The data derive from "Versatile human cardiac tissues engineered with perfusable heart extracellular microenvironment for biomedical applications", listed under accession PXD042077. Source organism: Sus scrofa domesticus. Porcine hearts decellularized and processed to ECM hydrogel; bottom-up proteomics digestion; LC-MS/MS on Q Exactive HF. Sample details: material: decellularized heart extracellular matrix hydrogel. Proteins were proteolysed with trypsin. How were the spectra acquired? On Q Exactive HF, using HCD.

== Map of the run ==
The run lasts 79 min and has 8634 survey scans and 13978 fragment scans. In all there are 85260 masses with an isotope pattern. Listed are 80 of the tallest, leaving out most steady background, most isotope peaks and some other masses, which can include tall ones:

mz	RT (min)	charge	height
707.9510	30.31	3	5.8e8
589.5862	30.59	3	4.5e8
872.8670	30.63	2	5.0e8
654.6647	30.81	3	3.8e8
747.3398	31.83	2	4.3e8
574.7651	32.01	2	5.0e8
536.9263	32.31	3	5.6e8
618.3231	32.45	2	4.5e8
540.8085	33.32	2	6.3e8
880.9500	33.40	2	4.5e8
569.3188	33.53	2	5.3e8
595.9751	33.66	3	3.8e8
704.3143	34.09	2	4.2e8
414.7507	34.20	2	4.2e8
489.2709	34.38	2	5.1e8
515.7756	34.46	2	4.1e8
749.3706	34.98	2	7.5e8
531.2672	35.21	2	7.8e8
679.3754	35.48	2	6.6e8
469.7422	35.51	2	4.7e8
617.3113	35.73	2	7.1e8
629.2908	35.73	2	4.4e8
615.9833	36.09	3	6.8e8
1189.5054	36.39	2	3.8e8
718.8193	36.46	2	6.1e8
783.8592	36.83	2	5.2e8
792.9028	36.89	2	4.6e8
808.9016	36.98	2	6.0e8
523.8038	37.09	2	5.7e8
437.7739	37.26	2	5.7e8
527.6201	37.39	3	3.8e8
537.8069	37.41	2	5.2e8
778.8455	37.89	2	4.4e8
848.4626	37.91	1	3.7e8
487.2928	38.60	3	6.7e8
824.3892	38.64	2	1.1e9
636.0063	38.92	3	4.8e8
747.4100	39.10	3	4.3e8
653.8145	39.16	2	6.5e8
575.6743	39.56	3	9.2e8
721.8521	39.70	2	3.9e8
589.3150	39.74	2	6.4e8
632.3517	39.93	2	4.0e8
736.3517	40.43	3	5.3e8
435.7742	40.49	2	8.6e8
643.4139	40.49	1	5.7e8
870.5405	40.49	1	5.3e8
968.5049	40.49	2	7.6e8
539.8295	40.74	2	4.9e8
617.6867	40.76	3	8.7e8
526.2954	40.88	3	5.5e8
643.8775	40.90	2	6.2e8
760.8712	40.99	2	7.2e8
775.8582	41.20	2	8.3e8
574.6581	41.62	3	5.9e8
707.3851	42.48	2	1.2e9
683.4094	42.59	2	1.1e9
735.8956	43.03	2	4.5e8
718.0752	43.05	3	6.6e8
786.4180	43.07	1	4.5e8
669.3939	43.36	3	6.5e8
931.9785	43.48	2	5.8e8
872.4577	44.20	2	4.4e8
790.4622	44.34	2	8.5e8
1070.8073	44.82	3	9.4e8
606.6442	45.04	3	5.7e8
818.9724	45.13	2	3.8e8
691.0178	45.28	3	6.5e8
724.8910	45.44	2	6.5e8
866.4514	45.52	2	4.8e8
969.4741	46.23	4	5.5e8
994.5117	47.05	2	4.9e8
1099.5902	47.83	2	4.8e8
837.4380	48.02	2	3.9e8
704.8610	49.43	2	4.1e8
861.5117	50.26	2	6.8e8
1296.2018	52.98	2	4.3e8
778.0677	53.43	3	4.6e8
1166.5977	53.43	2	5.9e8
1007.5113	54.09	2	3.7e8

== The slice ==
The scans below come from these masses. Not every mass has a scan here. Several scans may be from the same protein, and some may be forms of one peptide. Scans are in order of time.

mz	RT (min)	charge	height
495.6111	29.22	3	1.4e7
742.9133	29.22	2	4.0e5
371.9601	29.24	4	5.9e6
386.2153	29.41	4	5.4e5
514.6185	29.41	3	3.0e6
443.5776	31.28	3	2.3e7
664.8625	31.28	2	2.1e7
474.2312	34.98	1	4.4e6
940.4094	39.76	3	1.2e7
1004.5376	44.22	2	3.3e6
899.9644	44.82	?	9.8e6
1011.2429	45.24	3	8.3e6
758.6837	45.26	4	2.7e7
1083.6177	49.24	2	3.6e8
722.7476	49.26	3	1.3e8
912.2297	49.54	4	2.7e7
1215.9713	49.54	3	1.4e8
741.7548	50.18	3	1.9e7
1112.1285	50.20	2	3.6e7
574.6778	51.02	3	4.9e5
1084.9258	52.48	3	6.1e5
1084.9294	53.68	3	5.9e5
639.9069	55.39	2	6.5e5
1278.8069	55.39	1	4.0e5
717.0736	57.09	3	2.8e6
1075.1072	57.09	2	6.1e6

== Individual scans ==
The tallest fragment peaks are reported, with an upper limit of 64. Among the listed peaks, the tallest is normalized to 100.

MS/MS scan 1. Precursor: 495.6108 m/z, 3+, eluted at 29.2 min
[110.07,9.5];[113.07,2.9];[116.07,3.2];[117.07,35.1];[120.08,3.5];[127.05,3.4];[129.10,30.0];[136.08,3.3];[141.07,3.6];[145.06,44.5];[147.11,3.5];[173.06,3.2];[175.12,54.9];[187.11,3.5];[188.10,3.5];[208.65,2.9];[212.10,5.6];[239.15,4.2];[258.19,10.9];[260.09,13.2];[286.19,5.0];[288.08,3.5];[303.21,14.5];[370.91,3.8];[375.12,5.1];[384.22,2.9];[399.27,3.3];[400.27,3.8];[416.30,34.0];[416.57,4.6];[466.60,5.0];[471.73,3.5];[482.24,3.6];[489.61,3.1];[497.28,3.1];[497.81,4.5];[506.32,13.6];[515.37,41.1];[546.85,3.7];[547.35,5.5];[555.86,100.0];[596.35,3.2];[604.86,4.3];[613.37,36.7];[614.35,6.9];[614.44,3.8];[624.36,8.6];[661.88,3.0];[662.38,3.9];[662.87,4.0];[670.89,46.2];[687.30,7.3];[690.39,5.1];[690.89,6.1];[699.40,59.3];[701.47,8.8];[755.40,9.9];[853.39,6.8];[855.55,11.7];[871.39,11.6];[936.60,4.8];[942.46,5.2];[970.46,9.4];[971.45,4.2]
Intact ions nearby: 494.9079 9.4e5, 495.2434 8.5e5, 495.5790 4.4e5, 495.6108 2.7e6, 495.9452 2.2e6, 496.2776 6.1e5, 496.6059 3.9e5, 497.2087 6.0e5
Top hit: SGDDVRGPSVVLKR - 0.99
From: Collagen alpha-3(VI) chain (COL6A3, A0A8D0XST9)
Assignments:
* 117.07 = a2
* 127.05 = b2-18
* 145.06 = b2
* 173.06 = GD internal
* 175.12 = y1
* 187.11 = SV internal
* 208.65 = y3^2
* 258.19 = y4^2
* 260.09 = b3
* 286.19 = y2-17
* 288.08 = GDD internal
* 303.21 = y2
* 375.12 = b4
* 399.27 = y3-17
* 416.30 = y3
* 466.60 = y13^3
* 489.61 = precursor-18^3
* 497.81 = y9-17^2
* 506.32 = y9^2
* 515.37 = y4
* 546.85 = y10-18^2
* 547.35 = y10-17^2
* 555.86 = y10^2
* 604.86 = y11-17^2
* 613.37 = y11^2
* 661.88 = y12-18^2
* 662.38 = y12-17^2
* 662.87 = y12-17^2 M+1
* 670.89 = y12^2
* 687.30 = b7
* 690.39 = y13-18^2
* 690.89 = y13-17^2
* 699.40 = y13^2
* 701.47 = y6
* 853.39 = b9-18
* 855.55 = y8
* 871.39 = b9
* 942.46 = a10
* 970.46 = b10

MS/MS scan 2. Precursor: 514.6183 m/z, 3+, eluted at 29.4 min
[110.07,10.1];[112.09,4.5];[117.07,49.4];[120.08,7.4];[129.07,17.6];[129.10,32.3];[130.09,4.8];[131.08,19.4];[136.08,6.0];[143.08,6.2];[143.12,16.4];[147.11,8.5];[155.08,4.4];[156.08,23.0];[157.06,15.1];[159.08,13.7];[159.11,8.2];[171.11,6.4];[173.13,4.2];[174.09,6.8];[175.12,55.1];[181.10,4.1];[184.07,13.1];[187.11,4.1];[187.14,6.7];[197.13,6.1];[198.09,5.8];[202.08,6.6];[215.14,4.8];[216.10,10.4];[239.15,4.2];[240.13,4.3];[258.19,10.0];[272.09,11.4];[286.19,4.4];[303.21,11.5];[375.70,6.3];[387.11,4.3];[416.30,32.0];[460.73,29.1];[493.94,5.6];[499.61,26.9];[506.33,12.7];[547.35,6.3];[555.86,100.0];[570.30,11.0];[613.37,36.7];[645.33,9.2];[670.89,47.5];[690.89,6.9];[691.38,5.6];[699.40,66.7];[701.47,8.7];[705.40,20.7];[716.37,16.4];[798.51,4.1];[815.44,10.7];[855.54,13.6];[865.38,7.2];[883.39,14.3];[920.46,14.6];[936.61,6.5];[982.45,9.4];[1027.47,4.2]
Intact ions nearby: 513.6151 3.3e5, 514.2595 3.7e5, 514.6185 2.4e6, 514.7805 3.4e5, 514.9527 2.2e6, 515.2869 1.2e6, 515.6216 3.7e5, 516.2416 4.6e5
Relative to scan 1, this peptide measures about 57.02 Da heavier. The peaks in common include that scan's y4^2, y6, y8, y9^2, y10^2, y11^2, y12^2 and y13^2. Shifted by that mass: scan 1's b2 to 202.08, b10 to 1027.47.
Top hit: (+57.02)-SGDDVRGPSVVLKR - 0.85
From: Collagen alpha-3(VI) chain (COL6A3, A0A8D0XST9)
Assignments:
* 112.09 = immonium R-17
* 117.07 = a1
* 155.08 = GP internal
* 159.11 = SV-28 internal
* 174.09 = a2
* 175.12 = y1
* 184.07 = b2-18
* 187.11 = SV internal
* 202.08 = b2
* 258.19 = y4^2
* 286.19 = y2-17
* 303.21 = y2
* 416.30 = y3
* 506.33 = y9^2
* 547.35 = y10-17^2
* 555.86 = y10^2
* 613.37 = y11^2
* 670.89 = y12^2
* 690.89 = y13-17^2
* 699.40 = y13^2
* 701.47 = y6
* 798.51 = y7
* 855.54 = y8
* 1027.47 = b10

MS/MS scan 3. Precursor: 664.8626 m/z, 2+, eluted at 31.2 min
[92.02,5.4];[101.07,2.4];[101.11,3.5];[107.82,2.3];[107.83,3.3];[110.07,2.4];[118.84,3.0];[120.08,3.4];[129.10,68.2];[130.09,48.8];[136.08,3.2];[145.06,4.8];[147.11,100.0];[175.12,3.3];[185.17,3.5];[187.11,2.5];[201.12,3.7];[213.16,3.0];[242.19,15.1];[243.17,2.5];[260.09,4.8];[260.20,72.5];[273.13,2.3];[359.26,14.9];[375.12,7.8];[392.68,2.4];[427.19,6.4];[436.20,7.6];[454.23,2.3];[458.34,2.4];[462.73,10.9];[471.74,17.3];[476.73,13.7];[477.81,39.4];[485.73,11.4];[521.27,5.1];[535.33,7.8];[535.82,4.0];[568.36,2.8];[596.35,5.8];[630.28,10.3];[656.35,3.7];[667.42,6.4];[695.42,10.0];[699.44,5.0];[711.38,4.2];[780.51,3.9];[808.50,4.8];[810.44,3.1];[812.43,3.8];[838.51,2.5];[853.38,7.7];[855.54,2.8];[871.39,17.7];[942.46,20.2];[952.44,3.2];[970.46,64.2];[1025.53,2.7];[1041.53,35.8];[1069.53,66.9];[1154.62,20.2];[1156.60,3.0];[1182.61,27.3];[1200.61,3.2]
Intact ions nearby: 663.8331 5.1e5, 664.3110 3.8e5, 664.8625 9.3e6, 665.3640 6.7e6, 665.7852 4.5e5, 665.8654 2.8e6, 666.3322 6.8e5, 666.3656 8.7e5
Against scan 1, this peptide measures about 156.10 Da lighter. Shared peaks include that scan's b2, b3, b4, b9 and b10. Moved by the same mass, divided by the ion's charge: that scan's y2 to 147.11 (y1 here), y3 to 260.20 (y2 here), y4 to 359.26 (y3 here), y8 to 699.44 (y7 here), y10^2 to 477.81 (y9^2 here).
Top hit: SGDDVRGPSVVLK - 0.99
From: Collagen alpha-3(VI) chain (COL6A3, A0A8D0XST9)
Assignments:
* 101.11 = immonium K
* 129.10 = y1-18
* 130.09 = y1-17
* 145.06 = b2
* 147.11 = y1
* 185.17 = VL-28 internal
* 187.11 = SV internal
* 213.16 = VL internal
* 242.19 = y2-18
* 243.17 = y2-17
* 260.09 = b3
* 260.20 = y2
* 359.26 = y3
* 375.12 = b4
* 392.68 = b8^2
* 427.19 = b9-18^2
* 436.20 = b9^2
* 458.34 = y4
* 476.73 = b10-18^2
* 477.81 = y9^2
* 485.73 = b10^2
* 630.28 = b6
* 656.35 = precursor-17^2
* 699.44 = y7
* 838.51 = y8-17
* 853.38 = b9-18
* 855.54 = y8
* 871.39 = b9
* 942.46 = a10
* 952.44 = b10-18
* 970.46 = b10
* 1041.53 = a11
* 1069.53 = b11
* 1154.62 = a12
* 1182.61 = b12

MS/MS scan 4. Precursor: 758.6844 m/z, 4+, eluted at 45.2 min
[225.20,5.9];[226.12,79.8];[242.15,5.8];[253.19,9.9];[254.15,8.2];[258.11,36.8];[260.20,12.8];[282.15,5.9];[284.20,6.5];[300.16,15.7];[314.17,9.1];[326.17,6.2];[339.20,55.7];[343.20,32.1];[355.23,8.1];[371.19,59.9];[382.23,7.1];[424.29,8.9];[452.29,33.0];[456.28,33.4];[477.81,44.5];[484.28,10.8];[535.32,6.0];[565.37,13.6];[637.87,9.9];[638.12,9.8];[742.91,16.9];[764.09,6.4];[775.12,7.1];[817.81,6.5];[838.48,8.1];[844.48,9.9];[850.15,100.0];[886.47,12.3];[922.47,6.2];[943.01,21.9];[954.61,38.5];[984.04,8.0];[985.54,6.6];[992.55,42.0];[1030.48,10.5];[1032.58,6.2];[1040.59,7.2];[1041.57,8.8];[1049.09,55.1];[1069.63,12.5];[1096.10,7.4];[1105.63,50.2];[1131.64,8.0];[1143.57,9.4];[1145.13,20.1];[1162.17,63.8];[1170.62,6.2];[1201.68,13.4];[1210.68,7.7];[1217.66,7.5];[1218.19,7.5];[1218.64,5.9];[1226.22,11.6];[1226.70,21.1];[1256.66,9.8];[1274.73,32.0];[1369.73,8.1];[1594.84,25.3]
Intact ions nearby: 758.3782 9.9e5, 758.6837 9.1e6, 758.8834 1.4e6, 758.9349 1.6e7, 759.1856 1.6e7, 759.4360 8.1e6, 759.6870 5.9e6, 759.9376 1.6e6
Top hit: IAEGIPQLLIVLTADRSGDDVRGPSVVLK - 0.99
From: Collagen alpha-3(VI) chain (COL6A3, A0A8D0XST9)
Assignments:
* 226.12 = PQ internal
* 242.15 = QL internal
* 258.11 = AEG internal
* 260.20 = y2
* 282.15 = EGI-18 internal
* 300.16 = EGI internal
* 314.17 = b3
* 339.20 = IPQ internal
* 343.20 = a4
* 355.23 = QLL internal
* 371.19 = b4
* 452.29 = IPQL internal
* 456.28 = a5
* 477.81 = y9^2
* 484.28 = b5
* 535.32 = y10^2
* 565.37 = PQLLI internal
* 742.91 = y14^2
* 775.12 = y22^3
* 817.81 = y23^3
* 850.15 = y24^3
* 886.47 = y17^2
* 943.01 = y18^2
* 954.61 = y9
* 992.55 = y19^2
* 1049.09 = y20^2
* 1105.63 = y21^2
* 1162.17 = y22^2
* 1274.73 = y24^2

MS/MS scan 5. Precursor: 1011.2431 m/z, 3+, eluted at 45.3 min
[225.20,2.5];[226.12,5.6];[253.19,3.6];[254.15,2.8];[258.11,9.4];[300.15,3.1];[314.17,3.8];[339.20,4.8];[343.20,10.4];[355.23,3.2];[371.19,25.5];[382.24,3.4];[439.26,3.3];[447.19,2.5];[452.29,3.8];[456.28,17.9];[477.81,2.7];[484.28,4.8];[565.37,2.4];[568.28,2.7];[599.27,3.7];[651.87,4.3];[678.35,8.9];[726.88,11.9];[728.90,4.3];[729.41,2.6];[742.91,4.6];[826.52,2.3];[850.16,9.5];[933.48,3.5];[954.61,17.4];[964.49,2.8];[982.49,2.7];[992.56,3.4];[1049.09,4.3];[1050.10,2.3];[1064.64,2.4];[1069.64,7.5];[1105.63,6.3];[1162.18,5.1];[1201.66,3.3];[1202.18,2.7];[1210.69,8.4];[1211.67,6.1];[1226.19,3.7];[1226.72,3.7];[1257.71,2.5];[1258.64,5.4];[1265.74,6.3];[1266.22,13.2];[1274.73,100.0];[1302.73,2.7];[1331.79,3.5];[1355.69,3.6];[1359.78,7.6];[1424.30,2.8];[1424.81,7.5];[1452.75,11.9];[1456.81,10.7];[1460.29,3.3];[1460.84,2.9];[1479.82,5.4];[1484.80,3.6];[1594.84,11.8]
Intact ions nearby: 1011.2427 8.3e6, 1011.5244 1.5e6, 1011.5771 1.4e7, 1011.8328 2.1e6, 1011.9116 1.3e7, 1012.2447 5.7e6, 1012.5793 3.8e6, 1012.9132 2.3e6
The same neutral mass as scan 4, in a different charge state and at about the same time. Shared peaks include that scan's y9, y9^2, y14^2, y19^2, y20^2, y21^2, y22^2 and y24^2.
Top hit: IAEGIPQLLIVLTADRSGDDVRGPSVVLK - 0.90
From: Collagen alpha-3(VI) chain (COL6A3, A0A8D0XST9)
Assignments:
* 226.12 = PQ internal
* 258.11 = AEG internal
* 300.15 = EGI internal
* 314.17 = b3
* 339.20 = IPQ internal
* 343.20 = a4
* 355.23 = QLL internal
* 371.19 = b4
* 452.29 = IPQL internal
* 456.28 = a5
* 477.81 = y9^2
* 484.28 = b5
* 565.37 = PQLLI internal
* 742.91 = y14^2
* 954.61 = y9
* 992.56 = y19^2
* 1049.09 = y20^2
* 1069.64 = y10
* 1105.63 = y21^2
* 1162.18 = y22^2
* 1226.19 = y23^2
* 1265.74 = y24-18^2
* 1266.22 = y24-17^2
* 1274.73 = y24^2
* 1359.78 = y26^2
* 1424.30 = y27^2
* 1424.81 = y27^2 M+1
* 1484.80 = y14

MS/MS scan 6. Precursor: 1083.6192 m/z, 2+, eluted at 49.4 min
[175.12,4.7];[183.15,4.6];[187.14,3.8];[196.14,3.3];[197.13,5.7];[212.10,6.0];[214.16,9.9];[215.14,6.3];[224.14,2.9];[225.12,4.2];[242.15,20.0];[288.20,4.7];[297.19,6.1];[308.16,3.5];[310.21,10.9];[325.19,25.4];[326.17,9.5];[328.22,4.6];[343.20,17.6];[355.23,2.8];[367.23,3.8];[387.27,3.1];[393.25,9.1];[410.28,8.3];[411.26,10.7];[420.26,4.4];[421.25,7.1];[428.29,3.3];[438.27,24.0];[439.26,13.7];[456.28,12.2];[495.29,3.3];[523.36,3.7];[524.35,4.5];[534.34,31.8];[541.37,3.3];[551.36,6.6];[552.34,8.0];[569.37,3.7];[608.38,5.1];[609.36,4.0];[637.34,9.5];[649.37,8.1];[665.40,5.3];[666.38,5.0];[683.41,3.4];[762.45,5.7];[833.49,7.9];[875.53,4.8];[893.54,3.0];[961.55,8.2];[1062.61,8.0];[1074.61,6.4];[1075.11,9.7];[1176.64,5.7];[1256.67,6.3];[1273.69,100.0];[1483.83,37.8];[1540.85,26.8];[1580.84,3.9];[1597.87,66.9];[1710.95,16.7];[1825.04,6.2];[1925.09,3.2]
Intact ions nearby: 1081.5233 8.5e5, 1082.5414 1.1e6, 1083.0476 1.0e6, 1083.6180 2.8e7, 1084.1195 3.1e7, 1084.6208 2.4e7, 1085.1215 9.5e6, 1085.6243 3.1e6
Top hit: QLTLLGGPIPNTGAALDFVLR - 0.99
From: Collagen alpha-3(VI) chain (COL6A3, A0A8D0XST9)
Assignments:
* 175.12 = y1
* 187.14 = LT-28 internal
* 197.13 = LT-18 internal
* 212.10 = PN internal
* 214.16 = a2
* 215.14 = LT internal
* 224.14 = b2-18
* 225.12 = b2-17
* 242.15 = b2
* 288.20 = y2
* 310.21 = LTL-18 internal
* 325.19 = b3-18
* 326.17 = b3-17
* 328.22 = LTL internal
* 343.20 = b3
* 387.27 = y3
* 428.29 = a4
* 438.27 = b4-18
* 439.26 = b4-17
* 456.28 = b4
* 534.34 = y4
* 541.37 = a5
* 551.36 = b5-18
* 552.34 = b5-17
* 569.37 = b5
* 608.38 = b6-18
* 609.36 = b6-17
* 637.34 = y12^2
* 649.37 = y5
* 665.40 = b7-18
* 666.38 = b7-17
* 683.41 = b7
* 762.45 = y6
* 833.49 = y7
* 875.53 = b9-18
* 893.54 = b9
* 961.55 = y9
* 1074.61 = precursor-18^2
* 1075.11 = precursor-17^2
* 1176.64 = y11
* 1256.67 = y12-17
* 1273.69 = y12
* 1483.83 = y14
* 1540.85 = y15
* 1580.84 = y16-17
* 1597.87 = y16
* 1710.95 = y17
* 1925.09 = y19

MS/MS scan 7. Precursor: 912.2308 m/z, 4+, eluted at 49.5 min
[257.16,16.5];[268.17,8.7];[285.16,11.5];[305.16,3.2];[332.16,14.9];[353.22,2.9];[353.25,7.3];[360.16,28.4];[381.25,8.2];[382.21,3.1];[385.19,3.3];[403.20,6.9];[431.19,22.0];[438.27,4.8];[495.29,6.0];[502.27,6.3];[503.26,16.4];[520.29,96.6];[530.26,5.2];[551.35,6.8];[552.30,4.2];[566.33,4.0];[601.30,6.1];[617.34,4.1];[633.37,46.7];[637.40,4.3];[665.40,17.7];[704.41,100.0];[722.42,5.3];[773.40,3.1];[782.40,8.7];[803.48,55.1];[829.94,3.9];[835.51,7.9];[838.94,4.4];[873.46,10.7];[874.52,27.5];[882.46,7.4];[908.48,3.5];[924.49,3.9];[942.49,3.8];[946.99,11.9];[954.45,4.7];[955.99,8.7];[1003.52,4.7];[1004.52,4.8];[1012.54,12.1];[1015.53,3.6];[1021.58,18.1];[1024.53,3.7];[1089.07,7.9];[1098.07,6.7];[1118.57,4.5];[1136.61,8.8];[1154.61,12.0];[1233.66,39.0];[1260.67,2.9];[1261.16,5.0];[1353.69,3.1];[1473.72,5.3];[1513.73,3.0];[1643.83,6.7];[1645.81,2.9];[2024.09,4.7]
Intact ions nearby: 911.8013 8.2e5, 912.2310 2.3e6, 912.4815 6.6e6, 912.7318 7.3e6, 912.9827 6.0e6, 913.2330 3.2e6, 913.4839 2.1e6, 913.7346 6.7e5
Top hit: no reliable match

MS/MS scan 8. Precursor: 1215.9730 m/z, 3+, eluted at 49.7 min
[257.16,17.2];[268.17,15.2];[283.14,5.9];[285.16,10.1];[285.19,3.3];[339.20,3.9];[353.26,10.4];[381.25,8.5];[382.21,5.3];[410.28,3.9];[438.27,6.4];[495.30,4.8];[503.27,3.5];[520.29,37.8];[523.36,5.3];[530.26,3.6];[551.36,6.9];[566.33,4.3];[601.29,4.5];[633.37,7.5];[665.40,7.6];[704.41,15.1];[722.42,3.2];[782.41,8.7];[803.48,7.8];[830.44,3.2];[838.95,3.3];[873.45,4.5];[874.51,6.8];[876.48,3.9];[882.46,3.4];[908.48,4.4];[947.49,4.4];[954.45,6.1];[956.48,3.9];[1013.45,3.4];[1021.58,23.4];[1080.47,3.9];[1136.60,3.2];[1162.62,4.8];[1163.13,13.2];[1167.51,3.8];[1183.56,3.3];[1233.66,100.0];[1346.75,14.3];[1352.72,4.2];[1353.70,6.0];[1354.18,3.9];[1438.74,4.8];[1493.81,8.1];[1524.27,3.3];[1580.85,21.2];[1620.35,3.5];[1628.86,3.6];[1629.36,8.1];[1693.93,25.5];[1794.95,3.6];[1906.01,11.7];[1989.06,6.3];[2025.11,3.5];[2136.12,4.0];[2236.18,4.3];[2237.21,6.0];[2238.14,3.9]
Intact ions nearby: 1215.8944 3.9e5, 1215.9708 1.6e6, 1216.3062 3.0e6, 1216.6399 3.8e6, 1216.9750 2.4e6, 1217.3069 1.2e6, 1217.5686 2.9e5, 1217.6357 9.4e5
Top hit: not identified

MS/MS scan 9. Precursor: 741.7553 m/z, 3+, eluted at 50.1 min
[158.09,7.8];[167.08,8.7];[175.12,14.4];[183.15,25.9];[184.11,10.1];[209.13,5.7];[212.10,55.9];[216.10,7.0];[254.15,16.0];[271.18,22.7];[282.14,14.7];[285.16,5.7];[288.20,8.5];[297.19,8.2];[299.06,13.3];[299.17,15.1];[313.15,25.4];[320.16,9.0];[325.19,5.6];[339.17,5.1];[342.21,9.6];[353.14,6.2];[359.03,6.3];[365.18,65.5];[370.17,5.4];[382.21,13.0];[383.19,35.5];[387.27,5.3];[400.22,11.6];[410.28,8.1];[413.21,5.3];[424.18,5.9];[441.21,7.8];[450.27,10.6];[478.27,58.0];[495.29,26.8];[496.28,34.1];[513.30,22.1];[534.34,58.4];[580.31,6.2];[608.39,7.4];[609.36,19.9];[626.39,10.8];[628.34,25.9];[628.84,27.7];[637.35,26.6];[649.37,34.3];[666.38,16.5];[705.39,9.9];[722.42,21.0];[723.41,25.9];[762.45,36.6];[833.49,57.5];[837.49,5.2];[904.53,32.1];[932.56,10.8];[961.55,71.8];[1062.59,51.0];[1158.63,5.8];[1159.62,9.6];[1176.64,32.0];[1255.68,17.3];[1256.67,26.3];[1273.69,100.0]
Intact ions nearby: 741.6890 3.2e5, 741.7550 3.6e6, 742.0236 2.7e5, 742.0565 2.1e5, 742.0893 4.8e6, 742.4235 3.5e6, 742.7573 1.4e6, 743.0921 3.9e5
Top hit: (+57.02)-QLTLLGGPIPNTGAALDFVLR - 0.45
From: Collagen alpha-3(VI) chain (COL6A3, A0A8D0XST9), if the peptide is right
Assignments:
* 158.09 = a1
* 175.12 = y1
* 184.11 = PN-28 internal
* 212.10 = PN internal
* 216.10 = NT internal
* 271.18 = a2
* 282.14 = b2-17
* 288.20 = y2
* 299.17 = b2
* 313.15 = PNT internal
* 325.19 = y5^2
* 370.17 = PNTG internal
* 382.21 = b3-18
* 383.19 = b3-17
* 387.27 = y3
* 400.22 = b3
* 441.21 = PNTGA internal
* 495.29 = b4-18
* 496.28 = b4-17
* 513.30 = b4
* 534.34 = y4
* 580.31 = y11-17^2
* 609.36 = b5-17
* 626.39 = b5
* 628.34 = y12-18^2
* 628.84 = y12-17^2
* 637.35 = y12^2
* 649.37 = y5
* 666.38 = b6-17
* 722.42 = b7-18
* 762.45 = y6
* 833.49 = y7
* 837.49 = b8
* 904.53 = y8
* 932.56 = b9-18
* 961.55 = y9
* 1062.59 = y10
* 1158.63 = y11-18
* 1159.62 = y11-17
* 1176.64 = y11
* 1255.68 = y12-18
* 1256.67 = y12-17
* 1273.69 = y12

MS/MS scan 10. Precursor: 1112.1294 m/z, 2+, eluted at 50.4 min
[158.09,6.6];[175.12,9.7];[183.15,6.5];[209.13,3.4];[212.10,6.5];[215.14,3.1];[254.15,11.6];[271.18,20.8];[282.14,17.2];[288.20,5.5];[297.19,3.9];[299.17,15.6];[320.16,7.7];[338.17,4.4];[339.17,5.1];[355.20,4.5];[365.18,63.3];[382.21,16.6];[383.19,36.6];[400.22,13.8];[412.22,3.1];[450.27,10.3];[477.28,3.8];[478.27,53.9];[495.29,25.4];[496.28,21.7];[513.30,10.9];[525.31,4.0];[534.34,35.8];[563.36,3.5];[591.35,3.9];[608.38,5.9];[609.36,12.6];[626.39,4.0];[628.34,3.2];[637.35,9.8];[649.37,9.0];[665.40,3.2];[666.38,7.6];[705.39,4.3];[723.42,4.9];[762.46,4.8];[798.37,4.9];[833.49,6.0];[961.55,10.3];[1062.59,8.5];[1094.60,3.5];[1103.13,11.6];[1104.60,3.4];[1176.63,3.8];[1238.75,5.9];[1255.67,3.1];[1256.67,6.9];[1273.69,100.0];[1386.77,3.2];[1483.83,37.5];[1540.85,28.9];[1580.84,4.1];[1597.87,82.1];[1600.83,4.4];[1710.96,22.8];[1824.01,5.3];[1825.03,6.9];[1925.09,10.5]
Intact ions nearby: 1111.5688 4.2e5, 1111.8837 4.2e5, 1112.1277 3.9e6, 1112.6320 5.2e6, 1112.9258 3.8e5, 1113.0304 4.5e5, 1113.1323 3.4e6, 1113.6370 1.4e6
Top hit: (+57.02)-QLTLLGGPIPNTGAALDFVLR - 0.25
From: Collagen alpha-3(VI) chain (COL6A3, A0A8D0XST9), if the peptide is right
Assignments:
* 158.09 = a1
* 175.12 = y1
* 212.10 = PN internal
* 215.14 = LT internal
* 271.18 = a2
* 282.14 = b2-17
* 288.20 = y2
* 299.17 = b2
* 382.21 = b3-18
* 383.19 = b3-17
* 400.22 = b3
* 495.29 = b4-18
* 496.28 = b4-17
* 513.30 = b4
* 534.34 = y4
* 608.38 = b5-18
* 609.36 = b5-17
* 626.39 = b5
* 628.34 = y12-18^2
* 637.35 = y12^2
* 649.37 = y5
* 665.40 = b6-18
* 666.38 = b6-17
* 833.49 = y7
* 961.55 = y9
* 1062.59 = y10
* 1103.13 = precursor-18^2
* 1176.63 = y11
* 1255.67 = y12-18
* 1256.67 = y12-17
* 1273.69 = y12
* 1386.77 = y13
* 1483.83 = y14
* 1540.85 = y15
* 1580.84 = y16-17
* 1597.87 = y16
* 1710.96 = y17
* 1925.09 = y19

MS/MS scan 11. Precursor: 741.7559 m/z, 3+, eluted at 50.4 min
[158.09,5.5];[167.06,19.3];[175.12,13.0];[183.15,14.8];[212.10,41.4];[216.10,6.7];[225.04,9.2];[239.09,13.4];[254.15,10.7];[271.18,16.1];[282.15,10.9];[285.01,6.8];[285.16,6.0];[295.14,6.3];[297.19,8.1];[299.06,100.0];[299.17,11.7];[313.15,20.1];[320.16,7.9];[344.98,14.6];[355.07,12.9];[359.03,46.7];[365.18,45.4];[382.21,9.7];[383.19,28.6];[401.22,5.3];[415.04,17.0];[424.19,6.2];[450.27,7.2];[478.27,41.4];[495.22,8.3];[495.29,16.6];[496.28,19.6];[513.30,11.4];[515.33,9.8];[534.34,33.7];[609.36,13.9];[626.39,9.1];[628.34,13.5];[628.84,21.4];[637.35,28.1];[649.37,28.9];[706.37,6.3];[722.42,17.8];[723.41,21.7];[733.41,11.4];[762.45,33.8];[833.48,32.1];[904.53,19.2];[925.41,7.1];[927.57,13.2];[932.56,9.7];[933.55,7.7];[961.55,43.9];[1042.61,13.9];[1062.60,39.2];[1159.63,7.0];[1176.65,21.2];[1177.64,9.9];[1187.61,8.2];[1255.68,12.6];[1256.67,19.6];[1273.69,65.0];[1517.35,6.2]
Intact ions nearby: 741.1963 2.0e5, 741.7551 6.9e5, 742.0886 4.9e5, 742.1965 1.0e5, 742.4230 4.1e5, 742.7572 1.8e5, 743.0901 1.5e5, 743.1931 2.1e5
Top hit: (+57.02)-QLTLLGGPIPNTGAALDFVLR - 0.30
From: Collagen alpha-3(VI) chain (COL6A3, A0A8D0XST9), if the peptide is right
Assignments:
* 158.09 = a1
* 175.12 = y1
* 212.10 = PN internal
* 216.10 = NT internal
* 271.18 = a2
* 282.15 = b2-17
* 295.14 = PNT-18 internal
* 299.17 = b2
* 313.15 = PNT internal
* 382.21 = b3-18
* 383.19 = b3-17
* 495.29 = b4-18
* 496.28 = b4-17
* 513.30 = b4
* 534.34 = y4
* 609.36 = b5-17
* 626.39 = b5
* 628.34 = y12-18^2
* 628.84 = y12-17^2
* 637.35 = y12^2
* 649.37 = y5
* 722.42 = b7-18
* 723.41 = b7-17
* 733.41 = y14-18^2
* 762.45 = y6
* 833.48 = y7
* 904.53 = y8
* 932.56 = b9-18
* 933.55 = b9-17
* 961.55 = y9
* 1062.60 = y10
* 1159.63 = y11-17
* 1176.65 = y11
* 1255.68 = y12-18
* 1256.67 = y12-17
* 1273.69 = y12

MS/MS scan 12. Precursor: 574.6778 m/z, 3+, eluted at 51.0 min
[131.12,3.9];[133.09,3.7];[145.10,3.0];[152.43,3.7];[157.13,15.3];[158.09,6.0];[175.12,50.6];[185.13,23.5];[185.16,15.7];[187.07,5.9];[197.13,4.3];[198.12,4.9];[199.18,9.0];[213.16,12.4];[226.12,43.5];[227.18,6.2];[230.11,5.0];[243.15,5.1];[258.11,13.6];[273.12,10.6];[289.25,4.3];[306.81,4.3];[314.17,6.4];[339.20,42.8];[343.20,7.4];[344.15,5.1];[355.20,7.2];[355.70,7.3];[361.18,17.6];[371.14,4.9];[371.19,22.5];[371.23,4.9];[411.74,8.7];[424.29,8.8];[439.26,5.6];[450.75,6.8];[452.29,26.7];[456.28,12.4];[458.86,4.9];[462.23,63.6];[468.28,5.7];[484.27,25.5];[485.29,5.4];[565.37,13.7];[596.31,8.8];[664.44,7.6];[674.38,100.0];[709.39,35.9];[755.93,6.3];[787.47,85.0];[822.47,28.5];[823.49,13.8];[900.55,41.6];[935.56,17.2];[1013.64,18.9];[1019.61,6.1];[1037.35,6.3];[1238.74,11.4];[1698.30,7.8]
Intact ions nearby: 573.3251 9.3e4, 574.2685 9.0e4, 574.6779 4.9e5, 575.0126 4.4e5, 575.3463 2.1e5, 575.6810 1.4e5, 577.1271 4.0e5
Against scan 5, the neutral mass is about 1309.70 Da lighter. The peaks in common include that scan's b3, b4 and b5.
Top hit: IAEGIPQLLIVLTADR - 0.99
From: Collagen alpha-3(VI) chain (COL6A3, A0A8D0XST9)
Assignments:
* 157.13 = a2
* 158.09 = y1-17
* 175.12 = y1
* 185.13 = b2
* 185.16 = IV-28 internal
* 187.07 = EG internal
* 198.12 = PQ-28 internal
* 199.18 = LL-28 internal
* 213.16 = IV internal
* 226.12 = PQ internal
* 227.18 = LL internal
* 258.11 = AEG internal
* 273.12 = y2-17
* 314.17 = b3
* 339.20 = IPQ internal
* 343.20 = a4
* 344.15 = y3-17
* 361.18 = y3
* 371.19 = b4
* 452.29 = IPQL internal
* 456.28 = a5
* 462.23 = y4
* 484.27 = b5
* 565.37 = PQLLI internal
* 674.38 = y6
* 709.39 = b7
* 787.47 = y7
* 822.47 = b8
* 900.55 = y8
* 935.56 = b9
* 1013.64 = y9
* 1238.74 = y11

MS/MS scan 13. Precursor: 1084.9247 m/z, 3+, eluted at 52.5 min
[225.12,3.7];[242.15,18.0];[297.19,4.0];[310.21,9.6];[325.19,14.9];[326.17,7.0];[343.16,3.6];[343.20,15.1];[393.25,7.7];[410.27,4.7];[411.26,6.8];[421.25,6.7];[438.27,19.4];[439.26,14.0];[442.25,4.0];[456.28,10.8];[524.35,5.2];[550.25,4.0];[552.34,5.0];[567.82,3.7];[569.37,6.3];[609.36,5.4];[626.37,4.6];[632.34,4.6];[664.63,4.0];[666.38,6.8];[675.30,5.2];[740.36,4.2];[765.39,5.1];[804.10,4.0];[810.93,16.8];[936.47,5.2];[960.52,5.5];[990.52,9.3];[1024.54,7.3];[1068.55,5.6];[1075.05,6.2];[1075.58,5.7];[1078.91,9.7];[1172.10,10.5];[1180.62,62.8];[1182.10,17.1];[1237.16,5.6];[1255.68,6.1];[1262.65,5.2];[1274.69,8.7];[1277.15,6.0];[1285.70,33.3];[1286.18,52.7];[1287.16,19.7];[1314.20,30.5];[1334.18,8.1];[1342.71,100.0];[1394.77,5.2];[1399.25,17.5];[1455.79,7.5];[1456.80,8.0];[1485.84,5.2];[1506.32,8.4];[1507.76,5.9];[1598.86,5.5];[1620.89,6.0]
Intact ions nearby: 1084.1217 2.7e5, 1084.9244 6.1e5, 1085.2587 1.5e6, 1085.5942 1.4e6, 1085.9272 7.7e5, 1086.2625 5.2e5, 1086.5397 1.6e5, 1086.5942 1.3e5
Top hit: QLTLLGGPIPNTGAALDFVLRDILTE(+57.02)SAGSR - 0.30
From: Collagen alpha-3(VI) chain (COL6A3, A0A8D0XST9), if the peptide is right
Assignments:
* 225.12 = b2-17
* 242.15 = b2
* 325.19 = b3-18
* 326.17 = b3-17
* 343.20 = b3
* 438.27 = b4-18
* 439.26 = b4-17
* 456.28 = b4
* 552.34 = b5-17
* 569.37 = b5
* 609.36 = b6-17
* 666.38 = b7-17
* 810.93 = y14^2
* 960.52 = y17^2
* 990.52 = y9
* 1024.54 = y19^2
* 1075.05 = y20^2
* 1078.91 = precursor-18^3
* 1172.10 = y22-17^2
* 1180.62 = y22^2
* 1237.16 = y23^2
* 1277.15 = y24-17^2
* 1285.70 = y24^2
* 1314.20 = y25^2
* 1334.18 = y26-17^2
* 1342.71 = y26^2
* 1399.25 = y27^2
* 1455.79 = y28^2
* 1456.80 = y13-17
* 1506.32 = y29^2
* 1620.89 = y14

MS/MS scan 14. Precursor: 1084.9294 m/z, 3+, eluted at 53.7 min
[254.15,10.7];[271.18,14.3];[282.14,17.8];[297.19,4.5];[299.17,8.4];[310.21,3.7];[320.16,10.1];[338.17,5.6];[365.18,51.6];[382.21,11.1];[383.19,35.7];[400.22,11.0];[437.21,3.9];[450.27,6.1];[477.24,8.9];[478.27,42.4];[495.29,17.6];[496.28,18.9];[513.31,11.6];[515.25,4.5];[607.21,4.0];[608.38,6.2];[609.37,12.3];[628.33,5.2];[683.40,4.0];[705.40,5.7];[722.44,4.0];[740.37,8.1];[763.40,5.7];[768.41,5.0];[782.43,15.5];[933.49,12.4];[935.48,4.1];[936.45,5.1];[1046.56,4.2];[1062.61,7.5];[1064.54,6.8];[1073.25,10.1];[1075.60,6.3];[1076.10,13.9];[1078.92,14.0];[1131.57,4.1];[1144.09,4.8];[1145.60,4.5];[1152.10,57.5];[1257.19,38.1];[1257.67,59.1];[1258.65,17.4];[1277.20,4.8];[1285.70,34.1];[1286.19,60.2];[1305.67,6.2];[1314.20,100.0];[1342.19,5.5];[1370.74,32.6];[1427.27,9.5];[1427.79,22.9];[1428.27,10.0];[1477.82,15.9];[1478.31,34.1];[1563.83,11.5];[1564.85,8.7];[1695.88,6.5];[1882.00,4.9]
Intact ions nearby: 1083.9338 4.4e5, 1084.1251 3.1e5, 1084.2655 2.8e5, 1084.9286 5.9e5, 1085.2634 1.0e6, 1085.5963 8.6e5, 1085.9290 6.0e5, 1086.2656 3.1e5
Top hit: no peptide assigned

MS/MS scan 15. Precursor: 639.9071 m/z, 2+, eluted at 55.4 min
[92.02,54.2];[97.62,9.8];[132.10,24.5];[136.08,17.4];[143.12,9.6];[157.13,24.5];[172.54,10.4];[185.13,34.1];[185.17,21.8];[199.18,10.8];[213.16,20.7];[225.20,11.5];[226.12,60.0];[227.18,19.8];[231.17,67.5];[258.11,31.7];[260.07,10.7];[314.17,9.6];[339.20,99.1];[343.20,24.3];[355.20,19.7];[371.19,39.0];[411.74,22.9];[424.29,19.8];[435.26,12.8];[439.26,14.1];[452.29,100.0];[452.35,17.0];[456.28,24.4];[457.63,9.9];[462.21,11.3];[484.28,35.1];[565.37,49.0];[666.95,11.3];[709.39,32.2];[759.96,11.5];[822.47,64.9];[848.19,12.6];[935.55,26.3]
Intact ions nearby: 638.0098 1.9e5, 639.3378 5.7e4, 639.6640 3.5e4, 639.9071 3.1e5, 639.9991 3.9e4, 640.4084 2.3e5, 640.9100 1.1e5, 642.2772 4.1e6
Compared with scan 12, this peptide measures about 443.21 Da lighter. Recurring here: that scan's b2, b3, b4, b5, b7, b8 and b9. Shifted by that mass: scan 12's y6 to 231.17 (y2 here).
Top hit: IAEGIPQLLIVL - 0.99
From: Collagen alpha-3(VI) chain (COL6A3, A0A8D0XST9)
Assignments:
* 132.10 = y1
* 157.13 = a2
* 185.13 = b2
* 213.16 = y2-18
* 231.17 = y2
* 258.11 = AEG internal
* 314.17 = b3
* 339.20 = IPQ internal
* 343.20 = a4
* 371.19 = b4
* 452.29 = IPQL internal
* 456.28 = a5
* 484.28 = b5
* 565.37 = PQLLI internal
* 709.39 = b7
* 822.47 = b8
* 935.55 = b9

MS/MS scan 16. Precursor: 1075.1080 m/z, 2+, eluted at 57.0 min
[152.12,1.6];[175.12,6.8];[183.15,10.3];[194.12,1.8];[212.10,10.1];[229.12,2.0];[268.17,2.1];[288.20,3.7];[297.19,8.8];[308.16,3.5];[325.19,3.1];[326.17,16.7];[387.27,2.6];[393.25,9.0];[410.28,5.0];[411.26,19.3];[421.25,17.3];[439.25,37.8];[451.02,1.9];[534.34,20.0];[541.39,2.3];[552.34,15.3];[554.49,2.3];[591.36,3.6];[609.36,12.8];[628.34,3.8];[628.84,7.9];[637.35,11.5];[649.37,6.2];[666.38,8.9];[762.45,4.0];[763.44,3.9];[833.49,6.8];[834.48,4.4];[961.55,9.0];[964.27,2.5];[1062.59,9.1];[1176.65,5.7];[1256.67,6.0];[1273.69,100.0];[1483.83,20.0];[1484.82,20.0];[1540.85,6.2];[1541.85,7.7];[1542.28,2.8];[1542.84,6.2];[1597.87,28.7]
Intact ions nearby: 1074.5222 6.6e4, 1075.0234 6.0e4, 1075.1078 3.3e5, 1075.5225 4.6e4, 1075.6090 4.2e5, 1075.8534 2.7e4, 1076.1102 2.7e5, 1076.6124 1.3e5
Compared with scan 6, this peptide measures about 17.02 Da lighter. Recurring here: that scan's y7, y9, y11, y12, y12^2, y14, y15 and y16. Moved by the same mass: scan 6's b3 to 326.17, b4 to 439.25, b5 to 552.34, b7 to 666.38.
Top hit: (-17.03)-QLTLLGGPIPNTGAALDFVLR - 0.99
From: Collagen alpha-3(VI) chain (COL6A3, A0A8D0XST9)
Assignments:
* 175.12 = y1
* 212.10 = PN internal
* 229.12 = LD internal
* 268.17 = GPI internal
* 288.20 = y2
* 308.16 = b3-18
* 325.19 = IPN internal
* 326.17 = b3
* 387.27 = y3
* 411.26 = a4
* 421.25 = b4-18
* 439.25 = b4
* 534.34 = y4
* 552.34 = b5
* 591.36 = b6-18
* 609.36 = b6
* 628.34 = y12-18^2
* 628.84 = y12-17^2
* 637.35 = y12^2
* 649.37 = y5
* 666.38 = b7
* 762.45 = y6
* 763.44 = b8
* 833.49 = y7
* 961.55 = y9
* 1062.59 = y10
* 1176.65 = y11
* 1256.67 = y12-17
* 1273.69 = y12
* 1483.83 = y14
* 1484.82 = y14 M+1
* 1540.85 = y15
* 1541.85 = y15 M+1
* 1597.87 = y16

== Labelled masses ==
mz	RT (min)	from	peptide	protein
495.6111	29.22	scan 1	SGDDVRGPSVVLKR	COL6A3
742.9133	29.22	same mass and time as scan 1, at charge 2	SGDDVRGPSVVLKR	COL6A3
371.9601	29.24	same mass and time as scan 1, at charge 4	SGDDVRGPSVVLKR	COL6A3
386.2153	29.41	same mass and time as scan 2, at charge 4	(+57.02)-SGDDVRGPSVVLKR	COL6A3
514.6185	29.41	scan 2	(+57.02)-SGDDVRGPSVVLKR	COL6A3
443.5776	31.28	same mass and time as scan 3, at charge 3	SGDDVRGPSVVLK	COL6A3
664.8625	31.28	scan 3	SGDDVRGPSVVLK	COL6A3
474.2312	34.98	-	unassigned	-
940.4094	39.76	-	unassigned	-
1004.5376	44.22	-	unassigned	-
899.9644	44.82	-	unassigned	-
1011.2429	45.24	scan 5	IAEGIPQLLIVLTADRSGDDVRGPSVVLK	COL6A3
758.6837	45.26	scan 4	IAEGIPQLLIVLTADRSGDDVRGPSVVLK	COL6A3
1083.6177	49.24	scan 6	QLTLLGGPIPNTGAALDFVLR	COL6A3
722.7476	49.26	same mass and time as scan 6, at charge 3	QLTLLGGPIPNTGAALDFVLR	COL6A3
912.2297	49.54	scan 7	unassigned	-
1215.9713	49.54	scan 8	unassigned	-
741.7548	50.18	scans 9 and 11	(+57.02)-QLTLLGGPIPNTGAALDFVLR (only a guess)	COL6A3, if the peptide is right
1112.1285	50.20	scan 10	(+57.02)-QLTLLGGPIPNTGAALDFVLR (only a guess)	COL6A3, if the peptide is right
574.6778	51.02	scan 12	IAEGIPQLLIVLTADR	COL6A3
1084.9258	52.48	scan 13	QLTLLGGPIPNTGAALDFVLRDILTE(+57.02)SAGSR (only a guess)	COL6A3, if the peptide is right
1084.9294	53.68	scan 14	unassigned	-
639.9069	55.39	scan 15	IAEGIPQLLIVL	COL6A3
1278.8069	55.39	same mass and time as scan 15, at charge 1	IAEGIPQLLIVL	COL6A3
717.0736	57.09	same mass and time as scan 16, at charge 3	(-17.03)-QLTLLGGPIPNTGAALDFVLR	COL6A3
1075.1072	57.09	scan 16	(-17.03)-QLTLLGGPIPNTGAALDFVLR	COL6A3

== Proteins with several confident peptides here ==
- Scans 1, 2, 3, 4, 5, 6, 12, 15 and 16: 6 peptides of Collagen alpha-3(VI) chain (COL6A3, A0A8D0XST9). These scans cover residues 1096-1116 and 1127-1156 of its 3191 residues. Scans 9, 10, 11 and 13 may belong here too.